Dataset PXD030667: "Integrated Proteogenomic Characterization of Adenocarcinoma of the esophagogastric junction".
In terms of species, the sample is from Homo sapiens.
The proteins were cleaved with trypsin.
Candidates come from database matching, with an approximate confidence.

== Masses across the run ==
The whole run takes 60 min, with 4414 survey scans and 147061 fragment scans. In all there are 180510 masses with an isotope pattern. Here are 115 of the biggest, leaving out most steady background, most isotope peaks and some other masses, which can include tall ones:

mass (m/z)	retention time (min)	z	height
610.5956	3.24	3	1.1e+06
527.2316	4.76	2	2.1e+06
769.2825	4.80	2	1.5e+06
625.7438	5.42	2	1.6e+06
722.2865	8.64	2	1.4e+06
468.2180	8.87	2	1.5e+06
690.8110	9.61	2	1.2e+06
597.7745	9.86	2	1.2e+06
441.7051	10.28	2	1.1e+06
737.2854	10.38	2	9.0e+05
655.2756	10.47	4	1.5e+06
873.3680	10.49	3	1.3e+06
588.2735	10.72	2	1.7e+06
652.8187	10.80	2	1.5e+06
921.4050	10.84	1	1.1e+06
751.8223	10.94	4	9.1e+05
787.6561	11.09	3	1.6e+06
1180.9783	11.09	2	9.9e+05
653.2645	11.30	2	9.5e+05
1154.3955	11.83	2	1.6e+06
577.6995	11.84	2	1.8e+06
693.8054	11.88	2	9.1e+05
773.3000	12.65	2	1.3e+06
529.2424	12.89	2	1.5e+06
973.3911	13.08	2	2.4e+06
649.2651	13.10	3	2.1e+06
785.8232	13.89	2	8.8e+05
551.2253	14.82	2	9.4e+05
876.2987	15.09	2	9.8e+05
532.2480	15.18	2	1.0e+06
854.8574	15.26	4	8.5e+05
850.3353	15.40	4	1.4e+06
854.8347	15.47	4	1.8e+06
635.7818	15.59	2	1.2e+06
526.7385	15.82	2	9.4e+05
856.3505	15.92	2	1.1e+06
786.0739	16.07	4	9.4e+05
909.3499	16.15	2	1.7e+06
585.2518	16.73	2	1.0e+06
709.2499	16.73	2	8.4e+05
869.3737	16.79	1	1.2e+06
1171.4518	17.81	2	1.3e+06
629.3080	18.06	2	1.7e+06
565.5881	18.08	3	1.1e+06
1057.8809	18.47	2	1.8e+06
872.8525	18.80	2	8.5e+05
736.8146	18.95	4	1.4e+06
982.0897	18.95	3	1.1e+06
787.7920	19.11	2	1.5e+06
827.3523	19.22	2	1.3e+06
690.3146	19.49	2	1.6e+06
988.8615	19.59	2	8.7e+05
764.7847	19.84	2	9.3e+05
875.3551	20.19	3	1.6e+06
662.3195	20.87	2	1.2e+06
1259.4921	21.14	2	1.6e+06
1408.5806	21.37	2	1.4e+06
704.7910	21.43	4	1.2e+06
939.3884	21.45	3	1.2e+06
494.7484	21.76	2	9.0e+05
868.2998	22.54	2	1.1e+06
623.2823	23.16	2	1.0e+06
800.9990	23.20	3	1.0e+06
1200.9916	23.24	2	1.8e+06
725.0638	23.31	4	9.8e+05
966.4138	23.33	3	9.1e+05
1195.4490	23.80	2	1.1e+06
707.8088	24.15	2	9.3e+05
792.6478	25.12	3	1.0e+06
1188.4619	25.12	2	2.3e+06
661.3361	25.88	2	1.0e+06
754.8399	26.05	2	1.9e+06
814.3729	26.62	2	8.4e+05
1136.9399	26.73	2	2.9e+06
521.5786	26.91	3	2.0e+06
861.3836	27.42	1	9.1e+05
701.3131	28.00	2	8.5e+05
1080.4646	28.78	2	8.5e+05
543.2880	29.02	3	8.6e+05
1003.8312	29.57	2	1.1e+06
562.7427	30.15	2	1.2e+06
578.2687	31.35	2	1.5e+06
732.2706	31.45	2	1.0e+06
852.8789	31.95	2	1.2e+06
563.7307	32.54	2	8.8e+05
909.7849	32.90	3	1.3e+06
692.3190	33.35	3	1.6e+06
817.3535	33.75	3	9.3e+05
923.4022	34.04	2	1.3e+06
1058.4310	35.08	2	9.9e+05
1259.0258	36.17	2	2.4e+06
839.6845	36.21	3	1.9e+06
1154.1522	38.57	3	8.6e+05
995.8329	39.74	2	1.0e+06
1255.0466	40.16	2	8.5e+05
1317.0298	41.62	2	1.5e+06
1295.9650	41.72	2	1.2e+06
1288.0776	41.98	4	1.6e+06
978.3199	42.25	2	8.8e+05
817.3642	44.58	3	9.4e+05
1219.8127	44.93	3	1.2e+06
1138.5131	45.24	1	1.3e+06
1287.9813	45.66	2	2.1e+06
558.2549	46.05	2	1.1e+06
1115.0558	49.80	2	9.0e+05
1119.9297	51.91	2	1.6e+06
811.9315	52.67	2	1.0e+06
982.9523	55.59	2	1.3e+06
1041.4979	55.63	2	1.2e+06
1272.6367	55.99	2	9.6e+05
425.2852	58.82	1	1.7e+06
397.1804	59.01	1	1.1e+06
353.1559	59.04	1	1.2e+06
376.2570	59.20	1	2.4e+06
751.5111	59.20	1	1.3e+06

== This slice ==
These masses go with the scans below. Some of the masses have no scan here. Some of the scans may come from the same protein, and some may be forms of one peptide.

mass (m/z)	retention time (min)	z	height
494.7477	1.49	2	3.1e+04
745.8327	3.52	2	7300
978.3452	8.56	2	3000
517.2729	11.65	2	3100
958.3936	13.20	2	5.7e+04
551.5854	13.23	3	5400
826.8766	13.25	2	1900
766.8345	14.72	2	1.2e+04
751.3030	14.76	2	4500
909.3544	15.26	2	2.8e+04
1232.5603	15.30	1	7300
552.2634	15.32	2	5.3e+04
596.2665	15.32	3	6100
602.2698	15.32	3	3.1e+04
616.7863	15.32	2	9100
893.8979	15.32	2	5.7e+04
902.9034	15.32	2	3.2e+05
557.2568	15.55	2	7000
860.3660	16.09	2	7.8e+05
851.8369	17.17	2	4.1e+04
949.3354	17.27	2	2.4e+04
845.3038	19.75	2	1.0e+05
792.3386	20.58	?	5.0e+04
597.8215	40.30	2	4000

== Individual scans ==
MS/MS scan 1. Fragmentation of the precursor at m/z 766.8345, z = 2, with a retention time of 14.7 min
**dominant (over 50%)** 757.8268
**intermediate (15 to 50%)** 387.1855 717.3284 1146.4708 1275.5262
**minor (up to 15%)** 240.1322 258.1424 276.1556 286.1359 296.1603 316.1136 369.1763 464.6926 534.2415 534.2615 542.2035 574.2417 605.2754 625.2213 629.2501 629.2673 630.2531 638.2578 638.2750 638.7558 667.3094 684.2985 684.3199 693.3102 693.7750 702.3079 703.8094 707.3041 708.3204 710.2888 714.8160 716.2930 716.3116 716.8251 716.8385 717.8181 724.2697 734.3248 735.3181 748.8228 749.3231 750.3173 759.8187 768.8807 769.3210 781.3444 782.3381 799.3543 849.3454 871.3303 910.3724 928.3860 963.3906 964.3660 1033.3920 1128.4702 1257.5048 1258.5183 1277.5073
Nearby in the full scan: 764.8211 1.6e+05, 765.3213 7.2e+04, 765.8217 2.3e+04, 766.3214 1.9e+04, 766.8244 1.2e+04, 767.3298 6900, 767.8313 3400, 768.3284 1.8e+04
Putative IDs: {"EKEIS(-h2o)DDEAEEEK": 0.85}
From: Heat shock protein HSP 90-beta (HSP90AB1, P08238)
Annotation: 240.1322 is b2-H2O; 258.1424 is b2; 276.1556 is y2; 316.1136 is int. DEA; 369.1763 is b3-H2O; 387.1855 is b3; 464.6926 is b8^2+; 534.2415 is y4; 605.2754 is y5; 629.2673 is b11^2+; 638.2578 is y11^2+; 684.3199 is b6; 693.3102 is y12-H2O^2+; 693.7750 is b12^2+; 702.3079 is y12^2+; 716.3116 is y6-H2O; 734.3248 is y6; 757.8268 is prec-H2O^2+; 781.3444 is b7-H2O; 799.3543 is b7; 849.3454 is y7; 910.3724 is b8-H2O; 928.3860 is b8; 964.3660 is y8; 1033.3920 is y9; 1128.4702 is b10; 1146.4708 is y10; 1257.5048 is b11; 1258.5183 is y11-NH3; 1275.5262 is y11

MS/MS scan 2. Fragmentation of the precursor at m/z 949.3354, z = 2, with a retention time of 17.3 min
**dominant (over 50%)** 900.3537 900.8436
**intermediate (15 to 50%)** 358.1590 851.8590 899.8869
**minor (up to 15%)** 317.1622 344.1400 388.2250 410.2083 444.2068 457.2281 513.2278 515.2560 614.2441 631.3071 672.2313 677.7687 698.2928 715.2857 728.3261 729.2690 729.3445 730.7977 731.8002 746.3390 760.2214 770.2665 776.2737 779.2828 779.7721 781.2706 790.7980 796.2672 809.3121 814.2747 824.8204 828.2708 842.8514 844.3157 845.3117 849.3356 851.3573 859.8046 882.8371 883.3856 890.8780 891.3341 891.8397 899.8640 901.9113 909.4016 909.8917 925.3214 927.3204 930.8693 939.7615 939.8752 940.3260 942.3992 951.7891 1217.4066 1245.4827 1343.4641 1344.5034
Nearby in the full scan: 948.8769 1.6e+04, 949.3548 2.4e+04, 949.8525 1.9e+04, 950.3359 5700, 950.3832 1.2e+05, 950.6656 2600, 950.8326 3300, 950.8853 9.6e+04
Putative IDs: {"IEDVGS(ph)DEEDDS(ph)GKDK": 0.99}
From: Heat shock protein HSP 90-beta (HSP90AB1, P08238) (or a close relative)
Annotation: 358.1590 is b3; 457.2281 is b4; 614.2441 is y5; 631.3071 is y6-H3PO4; 672.2313 is y12-H3PO4^2+; 698.2928 is b7-H3PO4; 729.2690 is y6; 746.3390 is y7-H3PO4; 779.2828 is y14-H3PO4^2+; 796.2672 is b7; 828.2708 is y14^2+; 844.3157 is y7; 900.3537 is prec-H3PO4^2+; 925.3214 is b8; 940.3260 is prec-H2O^2+; 1217.4066 is y10; 1343.4641 is y12-H3PO4

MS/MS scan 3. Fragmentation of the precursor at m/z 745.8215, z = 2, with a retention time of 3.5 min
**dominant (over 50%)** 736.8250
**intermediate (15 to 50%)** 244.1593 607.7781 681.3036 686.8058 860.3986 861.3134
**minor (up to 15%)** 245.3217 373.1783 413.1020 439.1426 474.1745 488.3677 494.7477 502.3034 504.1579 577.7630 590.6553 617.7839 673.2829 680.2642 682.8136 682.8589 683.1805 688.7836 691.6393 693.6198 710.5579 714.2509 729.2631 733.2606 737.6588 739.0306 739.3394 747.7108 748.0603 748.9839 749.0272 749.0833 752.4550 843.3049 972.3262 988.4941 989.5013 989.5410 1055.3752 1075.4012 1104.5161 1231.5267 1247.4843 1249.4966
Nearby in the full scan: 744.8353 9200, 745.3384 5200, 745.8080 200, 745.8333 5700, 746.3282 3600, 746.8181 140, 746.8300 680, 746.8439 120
Putative IDs: {"EEEDKDDEEKPK": 0.90}
From: Heat shock protein HSP 90-beta (HSP90AB1, P08238) (or a close relative)
Annotation: 494.7477 is y8^2+; 607.7781 is y10-H2O^2+; 681.3036 is y11^2+; 729.2631 is b6-NH3; 736.8250 is prec-H2O^2+; 843.3049 is b7-H2O; 860.3986 is y7; 861.3134 is b7; 972.3262 is b8-H2O; 988.4941 is y8; 989.5013 is y8 isotope; 1247.4843 is b10

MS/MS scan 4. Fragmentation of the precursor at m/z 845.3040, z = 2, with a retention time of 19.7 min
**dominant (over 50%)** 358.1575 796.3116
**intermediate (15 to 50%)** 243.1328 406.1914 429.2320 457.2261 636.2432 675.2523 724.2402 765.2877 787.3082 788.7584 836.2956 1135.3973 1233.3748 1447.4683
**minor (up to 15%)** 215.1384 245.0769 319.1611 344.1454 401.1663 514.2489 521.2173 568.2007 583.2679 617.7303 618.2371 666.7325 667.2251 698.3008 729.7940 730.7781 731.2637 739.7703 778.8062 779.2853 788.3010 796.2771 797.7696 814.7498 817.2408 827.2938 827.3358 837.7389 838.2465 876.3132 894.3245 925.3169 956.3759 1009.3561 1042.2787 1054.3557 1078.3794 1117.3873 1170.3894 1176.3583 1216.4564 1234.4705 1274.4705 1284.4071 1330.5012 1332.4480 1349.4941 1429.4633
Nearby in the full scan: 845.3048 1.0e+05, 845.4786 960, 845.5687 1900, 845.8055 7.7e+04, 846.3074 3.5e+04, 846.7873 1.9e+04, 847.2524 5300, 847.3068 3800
Relative to scan 2, this peptide measures about 208.06 Da lighter. The peaks in common include that scan's b3, b4, b7 and b8. Moved by the same mass, divided by the ion's charge: scan 2's y5 to 406.1914 (y4 here), y6 to 521.2173 (y5 here), y7 to 636.2432 (y6 here), y10 to 1009.3561 (y9 here), y14^2+ to 724.2402 (y13^2+ here).
Putative IDs: {"IEDVGS(ph)DEEDDSGKD": 0.99}
From: Heat shock protein HSP 90-beta (HSP90AB1, P08238) (or a close relative)
Annotation: 215.1384 is a2; 243.1328 is b2; 245.0769 is int. ED; 319.1611 is y3; 344.1454 is int. EDV; 358.1575 is b3; 401.1663 is int. EDVG; 406.1914 is y4; 429.2320 is a4; 457.2261 is b4; 514.2489 is b5; 521.2173 is y5; 568.2007 is y11-H3PO4^2+; 583.2679 is b6-H3PO4; 617.7303 is y12-H3PO4^2+; 618.2371 is y6-H2O; 636.2432 is y6; 666.7325 is y12^2+; 675.2523 is y13-H3PO4^2+; 698.3008 is b7-H3PO4; 724.2402 is y13^2+; 729.7940 is b14-H3PO4^2+; 739.7703 is y14-H3PO4^2+; 765.2877 is y7; 788.7584 is y14^2+; 796.2771 is b7; 796.3116 is prec-H3PO4^2+; 827.3358 is b8-H3PO4; 836.2956 is prec-H2O^2+; 876.3132 is y8-H2O; 894.3245 is y8; 925.3169 is b8; 956.3759 is b9-H3PO4; 1009.3561 is y9; 1054.3557 is b9; 1078.3794 is y10-H3PO4; 1135.3973 is y11-H3PO4; 1176.3583 is y10; 1233.3748 is y11; 1234.4705 is y12-H3PO4; 1284.4071 is b11; 1330.5012 is b13-H3PO4; 1332.4480 is y12; 1349.4941 is y13-H3PO4; 1429.4633 is y13-H2O; 1447.4683 is y13

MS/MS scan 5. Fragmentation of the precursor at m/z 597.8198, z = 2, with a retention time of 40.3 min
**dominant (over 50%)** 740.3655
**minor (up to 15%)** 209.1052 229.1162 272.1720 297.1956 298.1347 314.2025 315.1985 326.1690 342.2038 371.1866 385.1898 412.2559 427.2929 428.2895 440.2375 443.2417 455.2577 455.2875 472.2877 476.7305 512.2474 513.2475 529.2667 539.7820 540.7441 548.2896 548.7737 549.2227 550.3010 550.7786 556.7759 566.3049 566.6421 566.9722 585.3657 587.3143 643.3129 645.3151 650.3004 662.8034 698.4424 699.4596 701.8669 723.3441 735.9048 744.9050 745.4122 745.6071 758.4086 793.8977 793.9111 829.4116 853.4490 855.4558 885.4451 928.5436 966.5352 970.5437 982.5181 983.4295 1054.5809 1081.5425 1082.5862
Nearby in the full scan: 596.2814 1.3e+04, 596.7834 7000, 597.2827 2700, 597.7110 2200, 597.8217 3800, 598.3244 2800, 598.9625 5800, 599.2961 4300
Putative IDs: {"IDIIPNPQER": 0.95}
From: Heat shock protein HSP 90-beta (HSP90AB1, P08238) (or a close relative)
Annotation: 229.1162 is b2; 314.2025 is a3; 342.2038 is b3; 427.2929 is a4; 455.2875 is b4; 512.2474 is y4-NH3; 529.2667 is y4; 643.3129 is y5; 723.3441 is y6-NH3; 740.3655 is y6; 745.4122 is b7-H2O; 853.4490 is y7; 966.5352 is y8; 1081.5425 is y9

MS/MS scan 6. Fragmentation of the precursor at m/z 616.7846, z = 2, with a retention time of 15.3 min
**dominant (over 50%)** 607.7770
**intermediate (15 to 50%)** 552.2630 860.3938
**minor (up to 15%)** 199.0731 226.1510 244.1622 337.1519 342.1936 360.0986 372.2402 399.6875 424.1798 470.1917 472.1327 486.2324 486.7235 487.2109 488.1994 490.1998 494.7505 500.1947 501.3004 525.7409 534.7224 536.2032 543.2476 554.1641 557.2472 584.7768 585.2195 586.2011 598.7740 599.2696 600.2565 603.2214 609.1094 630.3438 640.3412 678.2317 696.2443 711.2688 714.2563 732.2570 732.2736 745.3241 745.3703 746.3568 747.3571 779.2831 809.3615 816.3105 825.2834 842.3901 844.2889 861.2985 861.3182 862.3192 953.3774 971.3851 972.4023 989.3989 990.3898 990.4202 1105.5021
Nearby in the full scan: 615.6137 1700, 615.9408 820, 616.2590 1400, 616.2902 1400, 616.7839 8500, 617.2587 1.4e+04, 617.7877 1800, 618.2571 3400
Compared with scan 3, this peptide measures about 258.07 Da lighter. Recurring here: that scan's y7 and y8^2+. Moved by the same mass, divided by the ion's charge: that scan's b10 to 989.3989 (b8 here), y11^2+ to 552.2630 (y9^2+ here).
Putative IDs: {"EDKDDEEKPK": 0.99}
From: Heat shock protein HSP 90-beta (HSP90AB1, P08238) (or a close relative)
Annotation: 244.1622 is y2; 470.1917 is b4-H2O; 486.2324 is y8-NH3^2+; 488.1994 is b4; 494.7505 is y8^2+; 501.3004 is y4; 534.7224 is b9-H2O^2+; 552.2630 is y9^2+; 585.2195 is b5-H2O; 586.2011 is b5-NH3; 603.2214 is b5; 607.7770 is prec-H2O^2+; 630.3438 is y5; 714.2563 is b6-H2O; 732.2736 is b6; 745.3703 is y6; 842.3901 is y7-H2O; 844.2889 is b7-NH3; 860.3938 is y7; 861.3182 is b7; 971.3851 is b8-H2O; 989.3989 is b8

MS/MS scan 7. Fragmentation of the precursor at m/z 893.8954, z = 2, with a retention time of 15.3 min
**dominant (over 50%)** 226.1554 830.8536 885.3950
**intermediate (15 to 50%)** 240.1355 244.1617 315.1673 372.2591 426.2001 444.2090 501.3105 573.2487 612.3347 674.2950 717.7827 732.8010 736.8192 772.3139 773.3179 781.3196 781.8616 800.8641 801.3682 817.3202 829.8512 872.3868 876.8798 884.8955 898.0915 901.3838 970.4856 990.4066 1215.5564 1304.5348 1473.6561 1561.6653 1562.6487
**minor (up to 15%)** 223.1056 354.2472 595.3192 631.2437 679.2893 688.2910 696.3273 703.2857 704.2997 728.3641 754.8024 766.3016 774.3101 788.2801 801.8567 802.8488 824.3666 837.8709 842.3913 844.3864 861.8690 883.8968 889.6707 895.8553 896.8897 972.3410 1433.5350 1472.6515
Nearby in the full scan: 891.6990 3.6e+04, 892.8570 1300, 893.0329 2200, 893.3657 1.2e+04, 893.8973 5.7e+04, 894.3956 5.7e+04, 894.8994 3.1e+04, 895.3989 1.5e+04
Putative IDs: no confident match

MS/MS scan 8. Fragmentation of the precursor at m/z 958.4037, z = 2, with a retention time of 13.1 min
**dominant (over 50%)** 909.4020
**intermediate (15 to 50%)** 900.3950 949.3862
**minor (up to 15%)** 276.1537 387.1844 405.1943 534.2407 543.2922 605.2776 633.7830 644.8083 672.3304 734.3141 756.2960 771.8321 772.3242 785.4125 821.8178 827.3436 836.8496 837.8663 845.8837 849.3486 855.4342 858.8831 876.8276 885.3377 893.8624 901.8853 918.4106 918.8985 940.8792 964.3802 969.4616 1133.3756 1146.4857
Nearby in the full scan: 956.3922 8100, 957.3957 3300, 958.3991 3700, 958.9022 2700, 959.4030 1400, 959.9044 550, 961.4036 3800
Against scan 1, the neutral mass is about 383.14 Da heavier. Shared peaks include that scan's y2, y4, y5, y6, y7 and y8. Moved by the same mass, divided by the ion's charge: that scan's b12^2+ to 885.3377 (b14^2+ here), y12^2+ to 893.8624 (y14^2+ here).
Putative IDs: {"EREKEIS(ph)DDEAEEEK": 0.90}
From: Heat shock protein HSP 90-beta (HSP90AB1, P08238)
Annotation: 276.1537 is y2; 387.1844 is y3-H2O; 405.1943 is y3; 534.2407 is y4; 543.2922 is b4; 605.2776 is y5; 672.3304 is b5; 734.3141 is y6; 756.2960 is b12^2+; 771.8321 is b13-H3PO4^2+; 785.4125 is b6; 849.3486 is y7; 876.8276 is b14-NH3^2+; 885.3377 is b14^2+; 893.8624 is y14^2+; 909.4020 is prec-H3PO4^2+; 949.3862 is prec-H2O^2+; 964.3802 is y8; 969.4616 is b8-H3PO4; 1146.4857 is y10-H3PO4

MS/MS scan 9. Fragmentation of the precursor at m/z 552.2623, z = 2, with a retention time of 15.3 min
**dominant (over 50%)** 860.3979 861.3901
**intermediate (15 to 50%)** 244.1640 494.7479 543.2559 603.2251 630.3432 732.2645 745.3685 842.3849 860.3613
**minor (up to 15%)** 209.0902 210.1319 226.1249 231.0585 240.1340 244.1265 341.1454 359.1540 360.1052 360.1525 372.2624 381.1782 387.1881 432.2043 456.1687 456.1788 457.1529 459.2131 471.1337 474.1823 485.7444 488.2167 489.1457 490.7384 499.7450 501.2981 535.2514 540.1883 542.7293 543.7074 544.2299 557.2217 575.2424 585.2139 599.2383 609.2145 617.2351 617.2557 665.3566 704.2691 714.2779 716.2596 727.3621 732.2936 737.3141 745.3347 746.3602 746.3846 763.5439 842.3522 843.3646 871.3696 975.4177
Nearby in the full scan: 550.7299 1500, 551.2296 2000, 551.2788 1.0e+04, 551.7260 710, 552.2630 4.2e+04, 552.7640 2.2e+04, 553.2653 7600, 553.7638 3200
Compared with scan 6, this peptide measures about 129.04 Da lighter. The two peak together, so the shorter may have broken off the longer in the ion source. Shared peaks include scan 6's y2, y4, y5, y6, y7 and y8^2+. Moved by the same mass: scan 6's b4 to 359.1540 (b3 here), b5 to 474.1823 (b4 here), b6 to 603.2251 (b5 here), b7 to 732.2645 (b6 here), b8 to 860.3613 (b7 here).
Putative IDs: {"DKDDEEKPK": 0.99}
From: Heat shock protein HSP 90-beta (HSP90AB1, P08238) (or a close relative)
Annotation: 231.0585 is int. DD; 244.1265 is b2; 244.1640 is y2; 341.1454 is b3-H2O; 359.1540 is b3; 372.2624 is y3; 387.1881 is int. EEK; 456.1687 is b4-H2O; 457.1529 is b4-NH3; 474.1823 is b4; 485.7444 is y8-H2O^2+; 489.1457 is int. DDEE; 494.7479 is y8^2+; 501.2981 is y4; 543.2559 is prec-H2O^2+; 585.2139 is b5-H2O; 603.2251 is b5; 630.3432 is y5; 704.2691 is a6; 727.3621 is y6-H2O; 732.2645 is b6; 745.3685 is y6; 842.3522 is b7-H2O; 842.3849 is y7-H2O; 843.3646 is y7-NH3; 860.3613 is b7; 860.3979 is y7

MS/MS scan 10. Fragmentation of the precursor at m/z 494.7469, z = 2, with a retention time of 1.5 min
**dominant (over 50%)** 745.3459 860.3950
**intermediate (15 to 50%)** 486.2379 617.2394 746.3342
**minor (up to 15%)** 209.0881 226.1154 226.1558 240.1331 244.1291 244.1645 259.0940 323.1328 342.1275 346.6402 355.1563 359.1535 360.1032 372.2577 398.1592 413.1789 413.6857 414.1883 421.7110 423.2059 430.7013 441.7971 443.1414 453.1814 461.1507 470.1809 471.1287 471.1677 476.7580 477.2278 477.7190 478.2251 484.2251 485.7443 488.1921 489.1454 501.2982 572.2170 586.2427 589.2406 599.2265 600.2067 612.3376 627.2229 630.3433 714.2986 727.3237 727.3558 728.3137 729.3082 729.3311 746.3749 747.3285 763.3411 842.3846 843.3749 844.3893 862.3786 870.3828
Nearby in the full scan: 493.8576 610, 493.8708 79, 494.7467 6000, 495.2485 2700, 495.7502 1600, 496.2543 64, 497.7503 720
Compared with scan 9, this peptide measures about 115.03 Da lighter. The peaks in common include that scan's y2, y3, y4, y5 and y7. Shifted by that mass: that scan's b3 to 244.1291 (b2 here), b4 to 359.1535 (b3 here), b5 to 488.1921 (b4 here), b6 to 617.2394 (b5 here).
Putative IDs: {"KDDEEKPK": 0.99}
From: Heat shock protein HSP 90-beta (HSP90AB1, P08238) (or a close relative)
Annotation: 226.1154 is b2-H2O; 226.1558 is y2-H2O; 244.1291 is b2; 244.1645 is y2; 342.1275 is b3-NH3; 359.1535 is b3; 360.1032 is int. DDE; 372.2577 is y3; 413.1789 is b7-NH3^2+; 430.7013 is y7^2+; 470.1809 is b4-H2O; 471.1677 is b4-NH3; 485.7443 is prec-H2O^2+; 486.2379 is prec-NH3^2+; 488.1921 is b4; 489.1454 is int. DDEE; 501.2982 is y4; 589.2406 is a5; 599.2265 is b5-H2O; 600.2067 is b5-NH3; 612.3376 is y5-H2O; 617.2394 is b5; 630.3433 is y5; 727.3237 is b6-H2O; 727.3558 is y6-H2O; 728.3137 is b6-NH3; 842.3846 is b7; 843.3749 is y7-NH3; 860.3950 is y7

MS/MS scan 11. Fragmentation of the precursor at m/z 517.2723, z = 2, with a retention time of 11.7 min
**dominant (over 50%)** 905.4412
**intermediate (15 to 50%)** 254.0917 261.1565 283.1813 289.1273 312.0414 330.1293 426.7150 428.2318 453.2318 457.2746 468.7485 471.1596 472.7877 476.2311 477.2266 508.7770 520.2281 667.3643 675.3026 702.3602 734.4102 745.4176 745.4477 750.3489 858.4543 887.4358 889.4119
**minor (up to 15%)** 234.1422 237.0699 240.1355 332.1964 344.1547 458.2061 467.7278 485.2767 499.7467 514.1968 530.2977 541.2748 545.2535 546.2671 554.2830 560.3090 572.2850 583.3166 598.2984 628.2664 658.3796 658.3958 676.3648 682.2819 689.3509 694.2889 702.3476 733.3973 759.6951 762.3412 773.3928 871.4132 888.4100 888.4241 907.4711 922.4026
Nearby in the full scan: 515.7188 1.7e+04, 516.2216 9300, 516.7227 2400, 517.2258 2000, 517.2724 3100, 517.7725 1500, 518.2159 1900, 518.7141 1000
Putative IDs: {"KC(cam)SVNLANK": 0.99}
From: Isoform 1 of Four and a half LIM domains protein 1 (FHL1, Q13642-1) (or a close relative)
Annotation: 261.1565 is y2; 289.1273 is b2; 332.1964 is y3; 453.2318 is y8^2+; 458.2061 is b4-NH3; 658.3958 is y6; 702.3602 is b6; 745.4176 is y7; 773.3928 is b7; 887.4358 is b8; 888.4241 is y8-NH3; 905.4412 is y8

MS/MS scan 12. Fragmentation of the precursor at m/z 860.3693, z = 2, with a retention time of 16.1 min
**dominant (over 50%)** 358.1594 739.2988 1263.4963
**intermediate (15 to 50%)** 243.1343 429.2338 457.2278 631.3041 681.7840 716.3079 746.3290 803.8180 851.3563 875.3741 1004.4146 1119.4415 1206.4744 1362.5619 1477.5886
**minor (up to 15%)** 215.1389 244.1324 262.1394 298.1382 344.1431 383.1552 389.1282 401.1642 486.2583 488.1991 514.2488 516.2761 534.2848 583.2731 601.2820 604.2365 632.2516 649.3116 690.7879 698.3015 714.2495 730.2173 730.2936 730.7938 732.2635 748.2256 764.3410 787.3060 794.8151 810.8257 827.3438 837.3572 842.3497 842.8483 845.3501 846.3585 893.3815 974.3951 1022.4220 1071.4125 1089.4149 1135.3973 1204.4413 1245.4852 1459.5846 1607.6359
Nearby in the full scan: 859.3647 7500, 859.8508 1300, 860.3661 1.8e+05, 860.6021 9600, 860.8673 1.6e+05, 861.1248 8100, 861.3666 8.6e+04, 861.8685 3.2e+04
Putative IDs: {"IEDVGSDEEDDS(-h2o)GKDK": 0.30, "IEDVGSDEEDD(-h2o)SGKDK": 0.30, "IEDVGSDEED(-h2o)DSGKDK": 0.20}
These differ only in where the modification sits.
From: Heat shock protein HSP 90-beta (HSP90AB1, P08238) (or a close relative), if the peptide is right
Annotation (top candidate): 215.1389 is a2; 243.1343 is b2; 262.1394 is y2; 344.1431 is int. EDV; 358.1594 is b3; 389.1282 is int. GSDE; 401.1642 is int. EDVG; 429.2338 is a4; 457.2278 is b4; 486.2583 is a5; 514.2488 is b5; 516.2761 is y5; 583.2731 is b6-H2O; 601.2820 is b6; 631.3041 is y6; 632.2516 is y12^2+; 681.7840 is y13^2+; 698.3015 is b7-H2O; 716.3079 is b7; 730.2936 is y14-H2O^2+; 730.7938 is y14-H2O^2+ isotope; 739.2988 is y14^2+; 746.3290 is y7; 787.3060 is b15^2+; 794.8151 is y15-H2O^2+; 803.8180 is y15^2+; 827.3438 is b8-H2O; 845.3501 is b8; 851.3563 is prec-H2O^2+; 875.3741 is y8; 974.3951 is b9; 1004.4146 is y9; 1071.4125 is b10-H2O; 1089.4149 is b10; 1119.4415 is y10; 1204.4413 is b11; 1206.4744 is y11; 1245.4852 is y12-H2O; 1263.4963 is y12; 1362.5619 is y13; 1459.5846 is y14-H2O; 1477.5886 is y14

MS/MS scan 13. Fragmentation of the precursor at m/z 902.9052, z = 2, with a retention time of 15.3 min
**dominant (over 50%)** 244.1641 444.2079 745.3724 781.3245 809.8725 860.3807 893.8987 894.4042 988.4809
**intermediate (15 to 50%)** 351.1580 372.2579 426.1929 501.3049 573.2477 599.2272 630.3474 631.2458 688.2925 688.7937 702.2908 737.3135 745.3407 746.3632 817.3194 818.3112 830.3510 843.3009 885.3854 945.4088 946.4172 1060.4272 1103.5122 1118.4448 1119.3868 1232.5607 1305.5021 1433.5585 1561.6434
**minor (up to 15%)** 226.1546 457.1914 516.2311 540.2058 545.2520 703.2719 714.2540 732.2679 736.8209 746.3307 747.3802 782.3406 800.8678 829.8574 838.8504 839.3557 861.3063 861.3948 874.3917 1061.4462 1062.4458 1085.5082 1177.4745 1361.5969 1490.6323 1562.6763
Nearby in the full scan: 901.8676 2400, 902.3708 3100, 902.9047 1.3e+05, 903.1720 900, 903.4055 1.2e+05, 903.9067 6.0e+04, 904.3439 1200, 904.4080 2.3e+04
Compared with scan 6, the neutral mass is about 572.24 Da heavier. The two peak together, so the shorter may have broken off the longer in the ion source. The peaks in common include scan 6's y2, y4, y5 and y6. Moved by the same mass: that scan's b4 to 1060.4272 (b9 here), b7 to 1433.5585 (b12 here), b8 to 1561.6434 (b13 here).
Putative IDs: {"GEKEEEDKDDEEKPK": 0.99}
From: Heat shock protein HSP 90-beta (HSP90AB1, P08238) (or a close relative)
Annotation: 226.1546 is y2-H2O; 244.1641 is y2; 372.2579 is y3; 426.1929 is b4-H2O; 444.2079 is b4; 501.3049 is y4; 516.2311 is int. EKEE; 545.2520 is a5; 573.2477 is b5; 630.3474 is y5; 702.2908 is b6; 736.8209 is y12-H2O^2+; 737.3135 is y12-NH3^2+; 745.3724 is y6; 781.3245 is b13^2+; 800.8678 is y13-H2O^2+; 809.8725 is y13^2+; 817.3194 is b7; 829.8574 is b14^2+; 874.3917 is y14^2+; 893.8987 is prec-H2O^2+; 894.4042 is prec-NH3^2+; 945.4088 is b8; 988.4809 is y8; 1060.4272 is b9; 1085.5082 is y9-H2O; 1103.5122 is y9; 1232.5607 is y10; 1361.5969 is y11; 1433.5585 is b12; 1490.6323 is y12; 1561.6434 is b13

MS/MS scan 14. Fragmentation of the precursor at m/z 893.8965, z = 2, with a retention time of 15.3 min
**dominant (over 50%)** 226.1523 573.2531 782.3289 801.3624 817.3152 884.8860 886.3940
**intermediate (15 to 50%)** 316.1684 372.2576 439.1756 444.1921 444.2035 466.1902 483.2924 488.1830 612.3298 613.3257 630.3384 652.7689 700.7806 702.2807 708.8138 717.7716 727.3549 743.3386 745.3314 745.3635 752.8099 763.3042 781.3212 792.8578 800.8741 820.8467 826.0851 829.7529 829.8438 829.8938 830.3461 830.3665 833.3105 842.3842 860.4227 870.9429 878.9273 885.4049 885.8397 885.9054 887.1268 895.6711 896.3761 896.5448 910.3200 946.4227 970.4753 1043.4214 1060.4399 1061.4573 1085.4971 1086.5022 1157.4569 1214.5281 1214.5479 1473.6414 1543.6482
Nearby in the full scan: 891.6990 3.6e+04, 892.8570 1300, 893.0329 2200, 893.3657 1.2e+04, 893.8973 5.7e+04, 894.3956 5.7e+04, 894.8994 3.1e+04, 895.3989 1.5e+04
Putative IDs: unassigned

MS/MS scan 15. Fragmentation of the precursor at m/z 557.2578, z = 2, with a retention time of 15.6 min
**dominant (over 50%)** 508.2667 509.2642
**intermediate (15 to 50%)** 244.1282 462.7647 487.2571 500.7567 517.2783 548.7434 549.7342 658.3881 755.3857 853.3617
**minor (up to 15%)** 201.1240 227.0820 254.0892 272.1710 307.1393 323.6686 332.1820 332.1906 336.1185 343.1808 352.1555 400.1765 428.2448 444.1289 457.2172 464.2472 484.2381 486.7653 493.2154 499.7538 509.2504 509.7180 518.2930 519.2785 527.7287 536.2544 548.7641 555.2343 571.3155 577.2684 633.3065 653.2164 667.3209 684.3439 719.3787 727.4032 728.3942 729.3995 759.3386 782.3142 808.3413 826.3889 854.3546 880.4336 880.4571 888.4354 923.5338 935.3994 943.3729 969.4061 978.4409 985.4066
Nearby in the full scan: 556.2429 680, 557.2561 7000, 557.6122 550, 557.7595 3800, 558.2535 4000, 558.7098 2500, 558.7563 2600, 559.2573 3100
Compared with scan 11, the neutral mass is about 79.97 Da heavier. Shared peaks include scan 11's y3 and y6. Shifted by that mass, divided by the ion's charge: that scan's b6 to 782.3142, b7 to 853.3617, y8 to 985.4066, y8^2+ to 493.2154.
Putative IDs: {"KC(cam)S(ph)VNLANK": 0.99}
From: Isoform 1 of Four and a half LIM domains protein 1 (FHL1, Q13642-1) (or a close relative)
Annotation: 244.1282 is y2-NH3; 332.1906 is y3; 428.2448 is y4-NH3; 457.2172 is b4-H3PO4; 493.2154 is y8^2+; 508.2667 is prec-H3PO4^2+; 548.7434 is prec-NH3^2+; 658.3881 is y6; 684.3439 is b6-H3PO4; 727.4032 is y7-H3PO4; 755.3857 is b7-H3PO4; 782.3142 is b6; 853.3617 is b7; 985.4066 is y8

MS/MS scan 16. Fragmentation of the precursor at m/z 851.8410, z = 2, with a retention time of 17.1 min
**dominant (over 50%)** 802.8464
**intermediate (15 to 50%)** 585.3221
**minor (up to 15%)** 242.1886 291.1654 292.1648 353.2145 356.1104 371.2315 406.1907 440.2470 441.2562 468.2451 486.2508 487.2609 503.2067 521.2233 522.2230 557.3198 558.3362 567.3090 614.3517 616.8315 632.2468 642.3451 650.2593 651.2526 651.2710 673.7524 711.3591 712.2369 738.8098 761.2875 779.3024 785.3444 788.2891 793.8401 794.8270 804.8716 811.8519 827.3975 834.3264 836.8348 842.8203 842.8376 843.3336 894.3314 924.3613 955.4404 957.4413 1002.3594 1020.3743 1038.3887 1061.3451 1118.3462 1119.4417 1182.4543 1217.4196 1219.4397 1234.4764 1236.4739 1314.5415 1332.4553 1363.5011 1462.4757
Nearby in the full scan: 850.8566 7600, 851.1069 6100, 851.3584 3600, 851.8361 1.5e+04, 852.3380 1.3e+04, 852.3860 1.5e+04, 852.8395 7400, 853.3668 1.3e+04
Putative IDs: {"KIEDVGS(ph)DEEDDSGK": 0.99}
From: Heat shock protein HSP 90-beta (HSP90AB1, P08238) (or a close relative)
Annotation: 242.1886 is b2; 291.1654 is y3; 353.2145 is b3-H2O; 371.2315 is b3; 406.1907 is y4; 468.2451 is b4-H2O; 486.2508 is b4; 503.2067 is y5-H2O; 521.2233 is y5; 567.3090 is b5-H2O; 585.3221 is b5; 614.3517 is a6; 632.2468 is y6-H2O; 642.3451 is b6; 650.2593 is y6; 711.3591 is b7-H3PO4; 738.8098 is y14-H3PO4^2+; 761.2875 is y7-H2O; 779.3024 is y7; 802.8464 is prec-H3PO4^2+; 842.8376 is prec-H2O^2+; 843.3336 is prec-NH3^2+; 894.3314 is y8; 924.3613 is b8; 955.4404 is b9-H3PO4; 1020.3743 is y10-H3PO4; 1061.3451 is y9; 1118.3462 is y10; 1119.4417 is y11-H3PO4; 1182.4543 is b10; 1217.4196 is y11; 1234.4764 is y12-H3PO4; 1314.5415 is b12-H3PO4; 1332.4553 is y12; 1363.5011 is y13-H3PO4

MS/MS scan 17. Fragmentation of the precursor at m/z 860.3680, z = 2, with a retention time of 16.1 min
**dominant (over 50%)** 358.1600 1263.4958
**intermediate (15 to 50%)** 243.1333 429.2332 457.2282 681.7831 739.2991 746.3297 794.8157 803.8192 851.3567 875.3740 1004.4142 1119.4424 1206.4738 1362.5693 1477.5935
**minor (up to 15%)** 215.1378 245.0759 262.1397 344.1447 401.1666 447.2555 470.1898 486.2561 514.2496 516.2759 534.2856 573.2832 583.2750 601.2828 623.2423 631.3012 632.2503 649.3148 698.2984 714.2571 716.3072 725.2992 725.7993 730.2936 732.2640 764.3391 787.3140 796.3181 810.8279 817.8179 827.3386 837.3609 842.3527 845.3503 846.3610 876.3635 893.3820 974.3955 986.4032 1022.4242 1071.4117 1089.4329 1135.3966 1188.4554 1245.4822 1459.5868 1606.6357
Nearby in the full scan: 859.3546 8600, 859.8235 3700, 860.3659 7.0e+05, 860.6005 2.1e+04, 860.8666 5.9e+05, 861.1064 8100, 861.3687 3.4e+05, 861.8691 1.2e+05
Putative IDs: unidentified

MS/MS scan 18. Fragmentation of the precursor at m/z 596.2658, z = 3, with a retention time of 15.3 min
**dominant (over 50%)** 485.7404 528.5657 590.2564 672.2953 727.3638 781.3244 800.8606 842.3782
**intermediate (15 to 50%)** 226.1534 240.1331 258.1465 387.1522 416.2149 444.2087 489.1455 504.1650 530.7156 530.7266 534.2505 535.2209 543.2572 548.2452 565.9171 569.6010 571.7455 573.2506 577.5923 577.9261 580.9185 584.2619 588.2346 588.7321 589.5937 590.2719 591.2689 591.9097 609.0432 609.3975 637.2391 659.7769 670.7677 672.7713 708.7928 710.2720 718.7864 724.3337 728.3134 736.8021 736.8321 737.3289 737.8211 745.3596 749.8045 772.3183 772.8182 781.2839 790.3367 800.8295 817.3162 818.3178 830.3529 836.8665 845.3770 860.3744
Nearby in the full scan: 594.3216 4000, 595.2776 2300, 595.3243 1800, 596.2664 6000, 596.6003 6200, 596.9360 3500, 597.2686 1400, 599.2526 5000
Putative IDs: no confident match

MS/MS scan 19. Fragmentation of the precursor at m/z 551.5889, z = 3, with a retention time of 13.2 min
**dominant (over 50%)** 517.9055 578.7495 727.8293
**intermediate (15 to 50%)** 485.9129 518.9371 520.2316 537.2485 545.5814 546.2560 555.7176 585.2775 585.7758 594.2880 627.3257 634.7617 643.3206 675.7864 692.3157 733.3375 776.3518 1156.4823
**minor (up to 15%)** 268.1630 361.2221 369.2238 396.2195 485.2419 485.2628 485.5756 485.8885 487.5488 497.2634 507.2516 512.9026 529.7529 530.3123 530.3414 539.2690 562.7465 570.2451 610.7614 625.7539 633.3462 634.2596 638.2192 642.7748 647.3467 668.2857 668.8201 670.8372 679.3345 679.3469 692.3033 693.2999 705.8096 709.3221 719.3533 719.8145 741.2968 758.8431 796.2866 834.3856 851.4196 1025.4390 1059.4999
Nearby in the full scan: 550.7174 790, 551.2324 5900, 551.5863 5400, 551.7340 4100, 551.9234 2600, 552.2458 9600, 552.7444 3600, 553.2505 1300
Putative IDs: {"TPAVQPQHS(ph)HESVR": 0.98}
From: Protein FAM131B (FAM131B, Q86XD5)
Annotation: 268.1630 is int. PAV; 361.2221 is y3; 497.2634 is b5; 517.9055 is y13^3+; 518.9371 is prec-H3PO4^3+; 529.7529 is y9-H3PO4^2+; 545.5814 is prec-H2O^3+; 570.2451 is y9-NH3^2+; 578.7495 is y9^2+; 627.3257 is y5; 634.2596 is y10-NH3^2+; 642.7748 is y10^2+; 643.3206 is y11-H3PO4^2+; 692.3157 is y11^2+; 727.8293 is y12^2+; 776.3518 is y13^2+; 1156.4823 is y9

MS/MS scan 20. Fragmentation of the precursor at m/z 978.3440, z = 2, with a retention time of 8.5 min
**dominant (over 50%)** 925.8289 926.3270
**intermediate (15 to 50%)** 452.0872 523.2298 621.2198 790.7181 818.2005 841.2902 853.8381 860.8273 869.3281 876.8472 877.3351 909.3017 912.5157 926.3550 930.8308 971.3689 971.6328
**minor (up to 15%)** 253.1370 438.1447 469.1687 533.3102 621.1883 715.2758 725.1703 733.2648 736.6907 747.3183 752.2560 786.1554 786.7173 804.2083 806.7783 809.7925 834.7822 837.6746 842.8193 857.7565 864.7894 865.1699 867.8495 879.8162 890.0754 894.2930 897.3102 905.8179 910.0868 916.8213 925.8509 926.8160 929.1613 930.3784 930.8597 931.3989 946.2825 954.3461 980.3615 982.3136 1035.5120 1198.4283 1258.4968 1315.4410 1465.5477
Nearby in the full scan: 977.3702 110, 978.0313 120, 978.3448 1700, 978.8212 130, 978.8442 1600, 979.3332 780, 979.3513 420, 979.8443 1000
Putative IDs: {"GGC(cam)VSC(cam)GGS(ph)KGGC(cam)GSC(cam)GGSK": 0.45, "GGC(cam)VS(ph)C(cam)GGSKGGC(cam)GSC(cam)GGSK": 0.15}
These differ only in where the modification sits.
From: Keratin-associated protein 5-4 (KRTAP5-4, Q6L8H1) (or a close relative), a common contaminant, if the peptide is right
Annotation (top candidate): 621.2198 is b6; 869.3281 is y9; 909.3017 is y10-NH3; 926.3550 is y10

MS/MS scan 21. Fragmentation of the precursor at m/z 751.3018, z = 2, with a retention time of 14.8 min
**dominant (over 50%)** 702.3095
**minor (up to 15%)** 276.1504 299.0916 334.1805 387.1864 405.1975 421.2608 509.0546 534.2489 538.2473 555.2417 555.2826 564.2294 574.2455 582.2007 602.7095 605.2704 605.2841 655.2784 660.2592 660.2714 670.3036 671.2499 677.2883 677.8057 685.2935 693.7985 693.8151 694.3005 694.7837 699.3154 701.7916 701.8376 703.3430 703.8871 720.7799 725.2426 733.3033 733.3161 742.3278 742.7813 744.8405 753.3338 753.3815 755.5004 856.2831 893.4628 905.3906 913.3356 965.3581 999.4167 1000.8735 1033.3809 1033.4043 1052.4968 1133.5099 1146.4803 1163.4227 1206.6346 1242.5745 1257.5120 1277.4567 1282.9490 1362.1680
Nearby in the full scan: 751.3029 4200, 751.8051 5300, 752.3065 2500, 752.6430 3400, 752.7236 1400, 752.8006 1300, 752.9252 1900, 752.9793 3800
Against scan 8, this peptide measures about 414.20 Da lighter. Recurring here: scan 8's y2, y3, y4 and y5.
Putative IDs: {"KEIS(ph)DDEAEEEK": 0.99}
From: Heat shock protein HSP 90-beta (HSP90AB1, P08238) (or a close relative)
Annotation: 276.1504 is y2; 387.1864 is y3-H2O; 405.1975 is y3; 534.2489 is y4; 555.2826 is b5-H3PO4; 605.2841 is y5; 670.3036 is b6-H3PO4; 702.3095 is prec-H3PO4^2+; 742.7813 is prec-NH3^2+; 999.4167 is b9-H3PO4; 1033.4043 is y9-H3PO4; 1146.4803 is y10-H3PO4; 1257.5120 is b11-H3PO4

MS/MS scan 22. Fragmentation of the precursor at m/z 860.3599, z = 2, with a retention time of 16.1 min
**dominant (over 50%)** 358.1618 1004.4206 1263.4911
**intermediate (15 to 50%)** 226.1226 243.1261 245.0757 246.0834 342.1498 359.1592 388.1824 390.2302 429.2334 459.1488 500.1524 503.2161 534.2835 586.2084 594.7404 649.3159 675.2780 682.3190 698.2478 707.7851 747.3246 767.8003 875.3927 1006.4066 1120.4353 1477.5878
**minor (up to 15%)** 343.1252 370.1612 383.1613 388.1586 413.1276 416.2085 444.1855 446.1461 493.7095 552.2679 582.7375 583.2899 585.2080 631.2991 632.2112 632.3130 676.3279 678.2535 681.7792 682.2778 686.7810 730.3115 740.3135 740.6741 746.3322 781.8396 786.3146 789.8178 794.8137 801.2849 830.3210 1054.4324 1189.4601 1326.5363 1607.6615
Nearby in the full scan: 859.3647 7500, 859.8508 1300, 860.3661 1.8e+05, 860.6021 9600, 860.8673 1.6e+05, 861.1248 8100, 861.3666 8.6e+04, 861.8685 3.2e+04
Putative IDs: {"IEDVGSDEED(-h2o)DSGKDK": 0.45, "IEDVGSDEEDD(-h2o)SGKDK": 0.30}
These differ only in where the modification sits.
From: Heat shock protein HSP 90-beta (HSP90AB1, P08238) (or a close relative), if the peptide is right
Annotation (top candidate): 358.1618 is b3; 388.1824 is int. DSGK; 390.2302 is y3; 493.7095 is y9-H2O^2+; 534.2835 is y5; 594.7404 is y11-H2O^2+; 631.2991 is y6-H2O; 649.3159 is y6; 681.7792 is y13^2+; 682.2778 is y13^2+ isotope; 746.3322 is y7; 794.8137 is y15-H2O^2+; 1004.4206 is y9; 1189.4601 is y11-NH3; 1263.4911 is y12; 1477.5878 is y14

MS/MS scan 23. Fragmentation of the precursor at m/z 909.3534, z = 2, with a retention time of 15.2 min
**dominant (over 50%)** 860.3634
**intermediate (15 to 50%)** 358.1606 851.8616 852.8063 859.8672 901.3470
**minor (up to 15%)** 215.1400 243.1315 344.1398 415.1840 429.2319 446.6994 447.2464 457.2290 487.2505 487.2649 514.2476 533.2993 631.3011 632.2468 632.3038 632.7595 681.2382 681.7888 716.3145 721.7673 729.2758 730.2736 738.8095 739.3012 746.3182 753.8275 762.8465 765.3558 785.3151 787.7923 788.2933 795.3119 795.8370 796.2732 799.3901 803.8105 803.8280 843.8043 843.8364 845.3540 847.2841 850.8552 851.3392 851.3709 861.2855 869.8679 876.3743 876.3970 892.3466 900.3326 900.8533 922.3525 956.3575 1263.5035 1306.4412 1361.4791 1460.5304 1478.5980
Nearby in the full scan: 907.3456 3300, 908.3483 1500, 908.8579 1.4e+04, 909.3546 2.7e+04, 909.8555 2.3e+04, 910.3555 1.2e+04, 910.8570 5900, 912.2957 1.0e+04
Against scan 2, the neutral mass is about 79.96 Da lighter. The peaks in common include scan 2's b3, b4 and y6. Moved by the same mass, divided by the ion's charge: scan 2's b7 to 716.3145, b8 to 845.3540, y14^2+ to 788.2933.
Putative IDs: {"IEDVGSDEEDDS(ph)GKDK": 0.99}
From: Heat shock protein HSP 90-beta (HSP90AB1, P08238) (or a close relative)
Annotation: 215.1400 is a2; 243.1315 is b2; 358.1606 is b3; 429.2319 is a4; 457.2290 is b4; 514.2476 is b5; 631.3011 is y6-H3PO4; 632.2468 is y12-H3PO4^2+; 681.2382 is y12^2+; 681.7888 is y13-H3PO4^2+; 716.3145 is b7; 721.7673 is y13-H2O^2+; 729.2758 is y6; 739.3012 is y14-H3PO4^2+; 746.3182 is y7-H3PO4; 788.2933 is y14^2+; 803.8280 is y15-H3PO4^2+; 843.8043 is y15-H2O^2+; 845.3540 is b8; 852.8063 is y15^2+; 860.3634 is prec-H3PO4^2+; 900.3326 is prec-H2O^2+; 900.8533 is prec-NH3^2+; 1263.5035 is y12-H3PO4; 1361.4791 is y12; 1460.5304 is y13

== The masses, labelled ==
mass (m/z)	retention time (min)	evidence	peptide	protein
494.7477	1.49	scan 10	KDDEEKPK	HSP90AB1 (or a close relative)
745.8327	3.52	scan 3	EEEDKDDEEKPK	HSP90AB1 (or a close relative)
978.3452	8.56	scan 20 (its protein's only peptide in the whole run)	GGC(cam)VSC(cam)GGS(ph)KGGC(cam)GSC(cam)GGSK (only a guess)	KRTAP5-4 (or a close relative), a contaminant, if the peptide is right (rests on one peptide)
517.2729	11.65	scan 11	KC(cam)SVNLANK	FHL1 (or a close relative)
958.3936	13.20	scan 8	EREKEIS(ph)DDEAEEEK	HSP90AB1
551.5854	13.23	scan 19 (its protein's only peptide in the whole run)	TPAVQPQHS(ph)HESVR	FAM131B (rests on one peptide)
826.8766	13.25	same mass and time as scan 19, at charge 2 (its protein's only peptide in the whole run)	TPAVQPQHS(ph)HESVR	FAM131B (rests on one peptide)
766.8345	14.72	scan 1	EKEIS(-h2o)DDEAEEEK	HSP90AB1
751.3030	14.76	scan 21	KEIS(ph)DDEAEEEK	HSP90AB1 (or a close relative)
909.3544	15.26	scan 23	IEDVGSDEEDDS(ph)GKDK	HSP90AB1 (or a close relative)
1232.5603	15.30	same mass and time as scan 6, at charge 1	EDKDDEEKPK	HSP90AB1 (or a close relative)
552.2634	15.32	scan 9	DKDDEEKPK	HSP90AB1 (or a close relative)
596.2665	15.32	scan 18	no label	-
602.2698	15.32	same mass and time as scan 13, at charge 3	GEKEEEDKDDEEKPK	HSP90AB1 (or a close relative)
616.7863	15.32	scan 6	EDKDDEEKPK	HSP90AB1 (or a close relative)
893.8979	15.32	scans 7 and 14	no label	-
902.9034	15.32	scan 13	GEKEEEDKDDEEKPK	HSP90AB1 (or a close relative)
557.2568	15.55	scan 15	KC(cam)S(ph)VNLANK	FHL1 (or a close relative)
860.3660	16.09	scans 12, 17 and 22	IEDVGSDEED(-h2o)DSGKDK (only a guess)	HSP90AB1 (or a close relative), if the peptide is right
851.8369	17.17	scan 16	KIEDVGS(ph)DEEDDSGK	HSP90AB1 (or a close relative)
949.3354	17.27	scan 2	IEDVGS(ph)DEEDDS(ph)GKDK	HSP90AB1 (or a close relative)
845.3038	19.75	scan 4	IEDVGS(ph)DEEDDSGKD	HSP90AB1 (or a close relative)
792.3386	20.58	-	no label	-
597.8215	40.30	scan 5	IDIIPNPQER	HSP90AB1 (or a close relative)

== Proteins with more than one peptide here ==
- Scans 1, 2, 3, 4, 5, 6, 8, 9, 10, 13, 16, 21 and 23: 12 peptides of Heat shock protein HSP 90-beta (HSP90AB1, P08238). These scans cover residues 73-82 and 220-265 of its 724 residues. 10 of the peptides could also come from a close relative. Scans 12 and 22 may belong here too.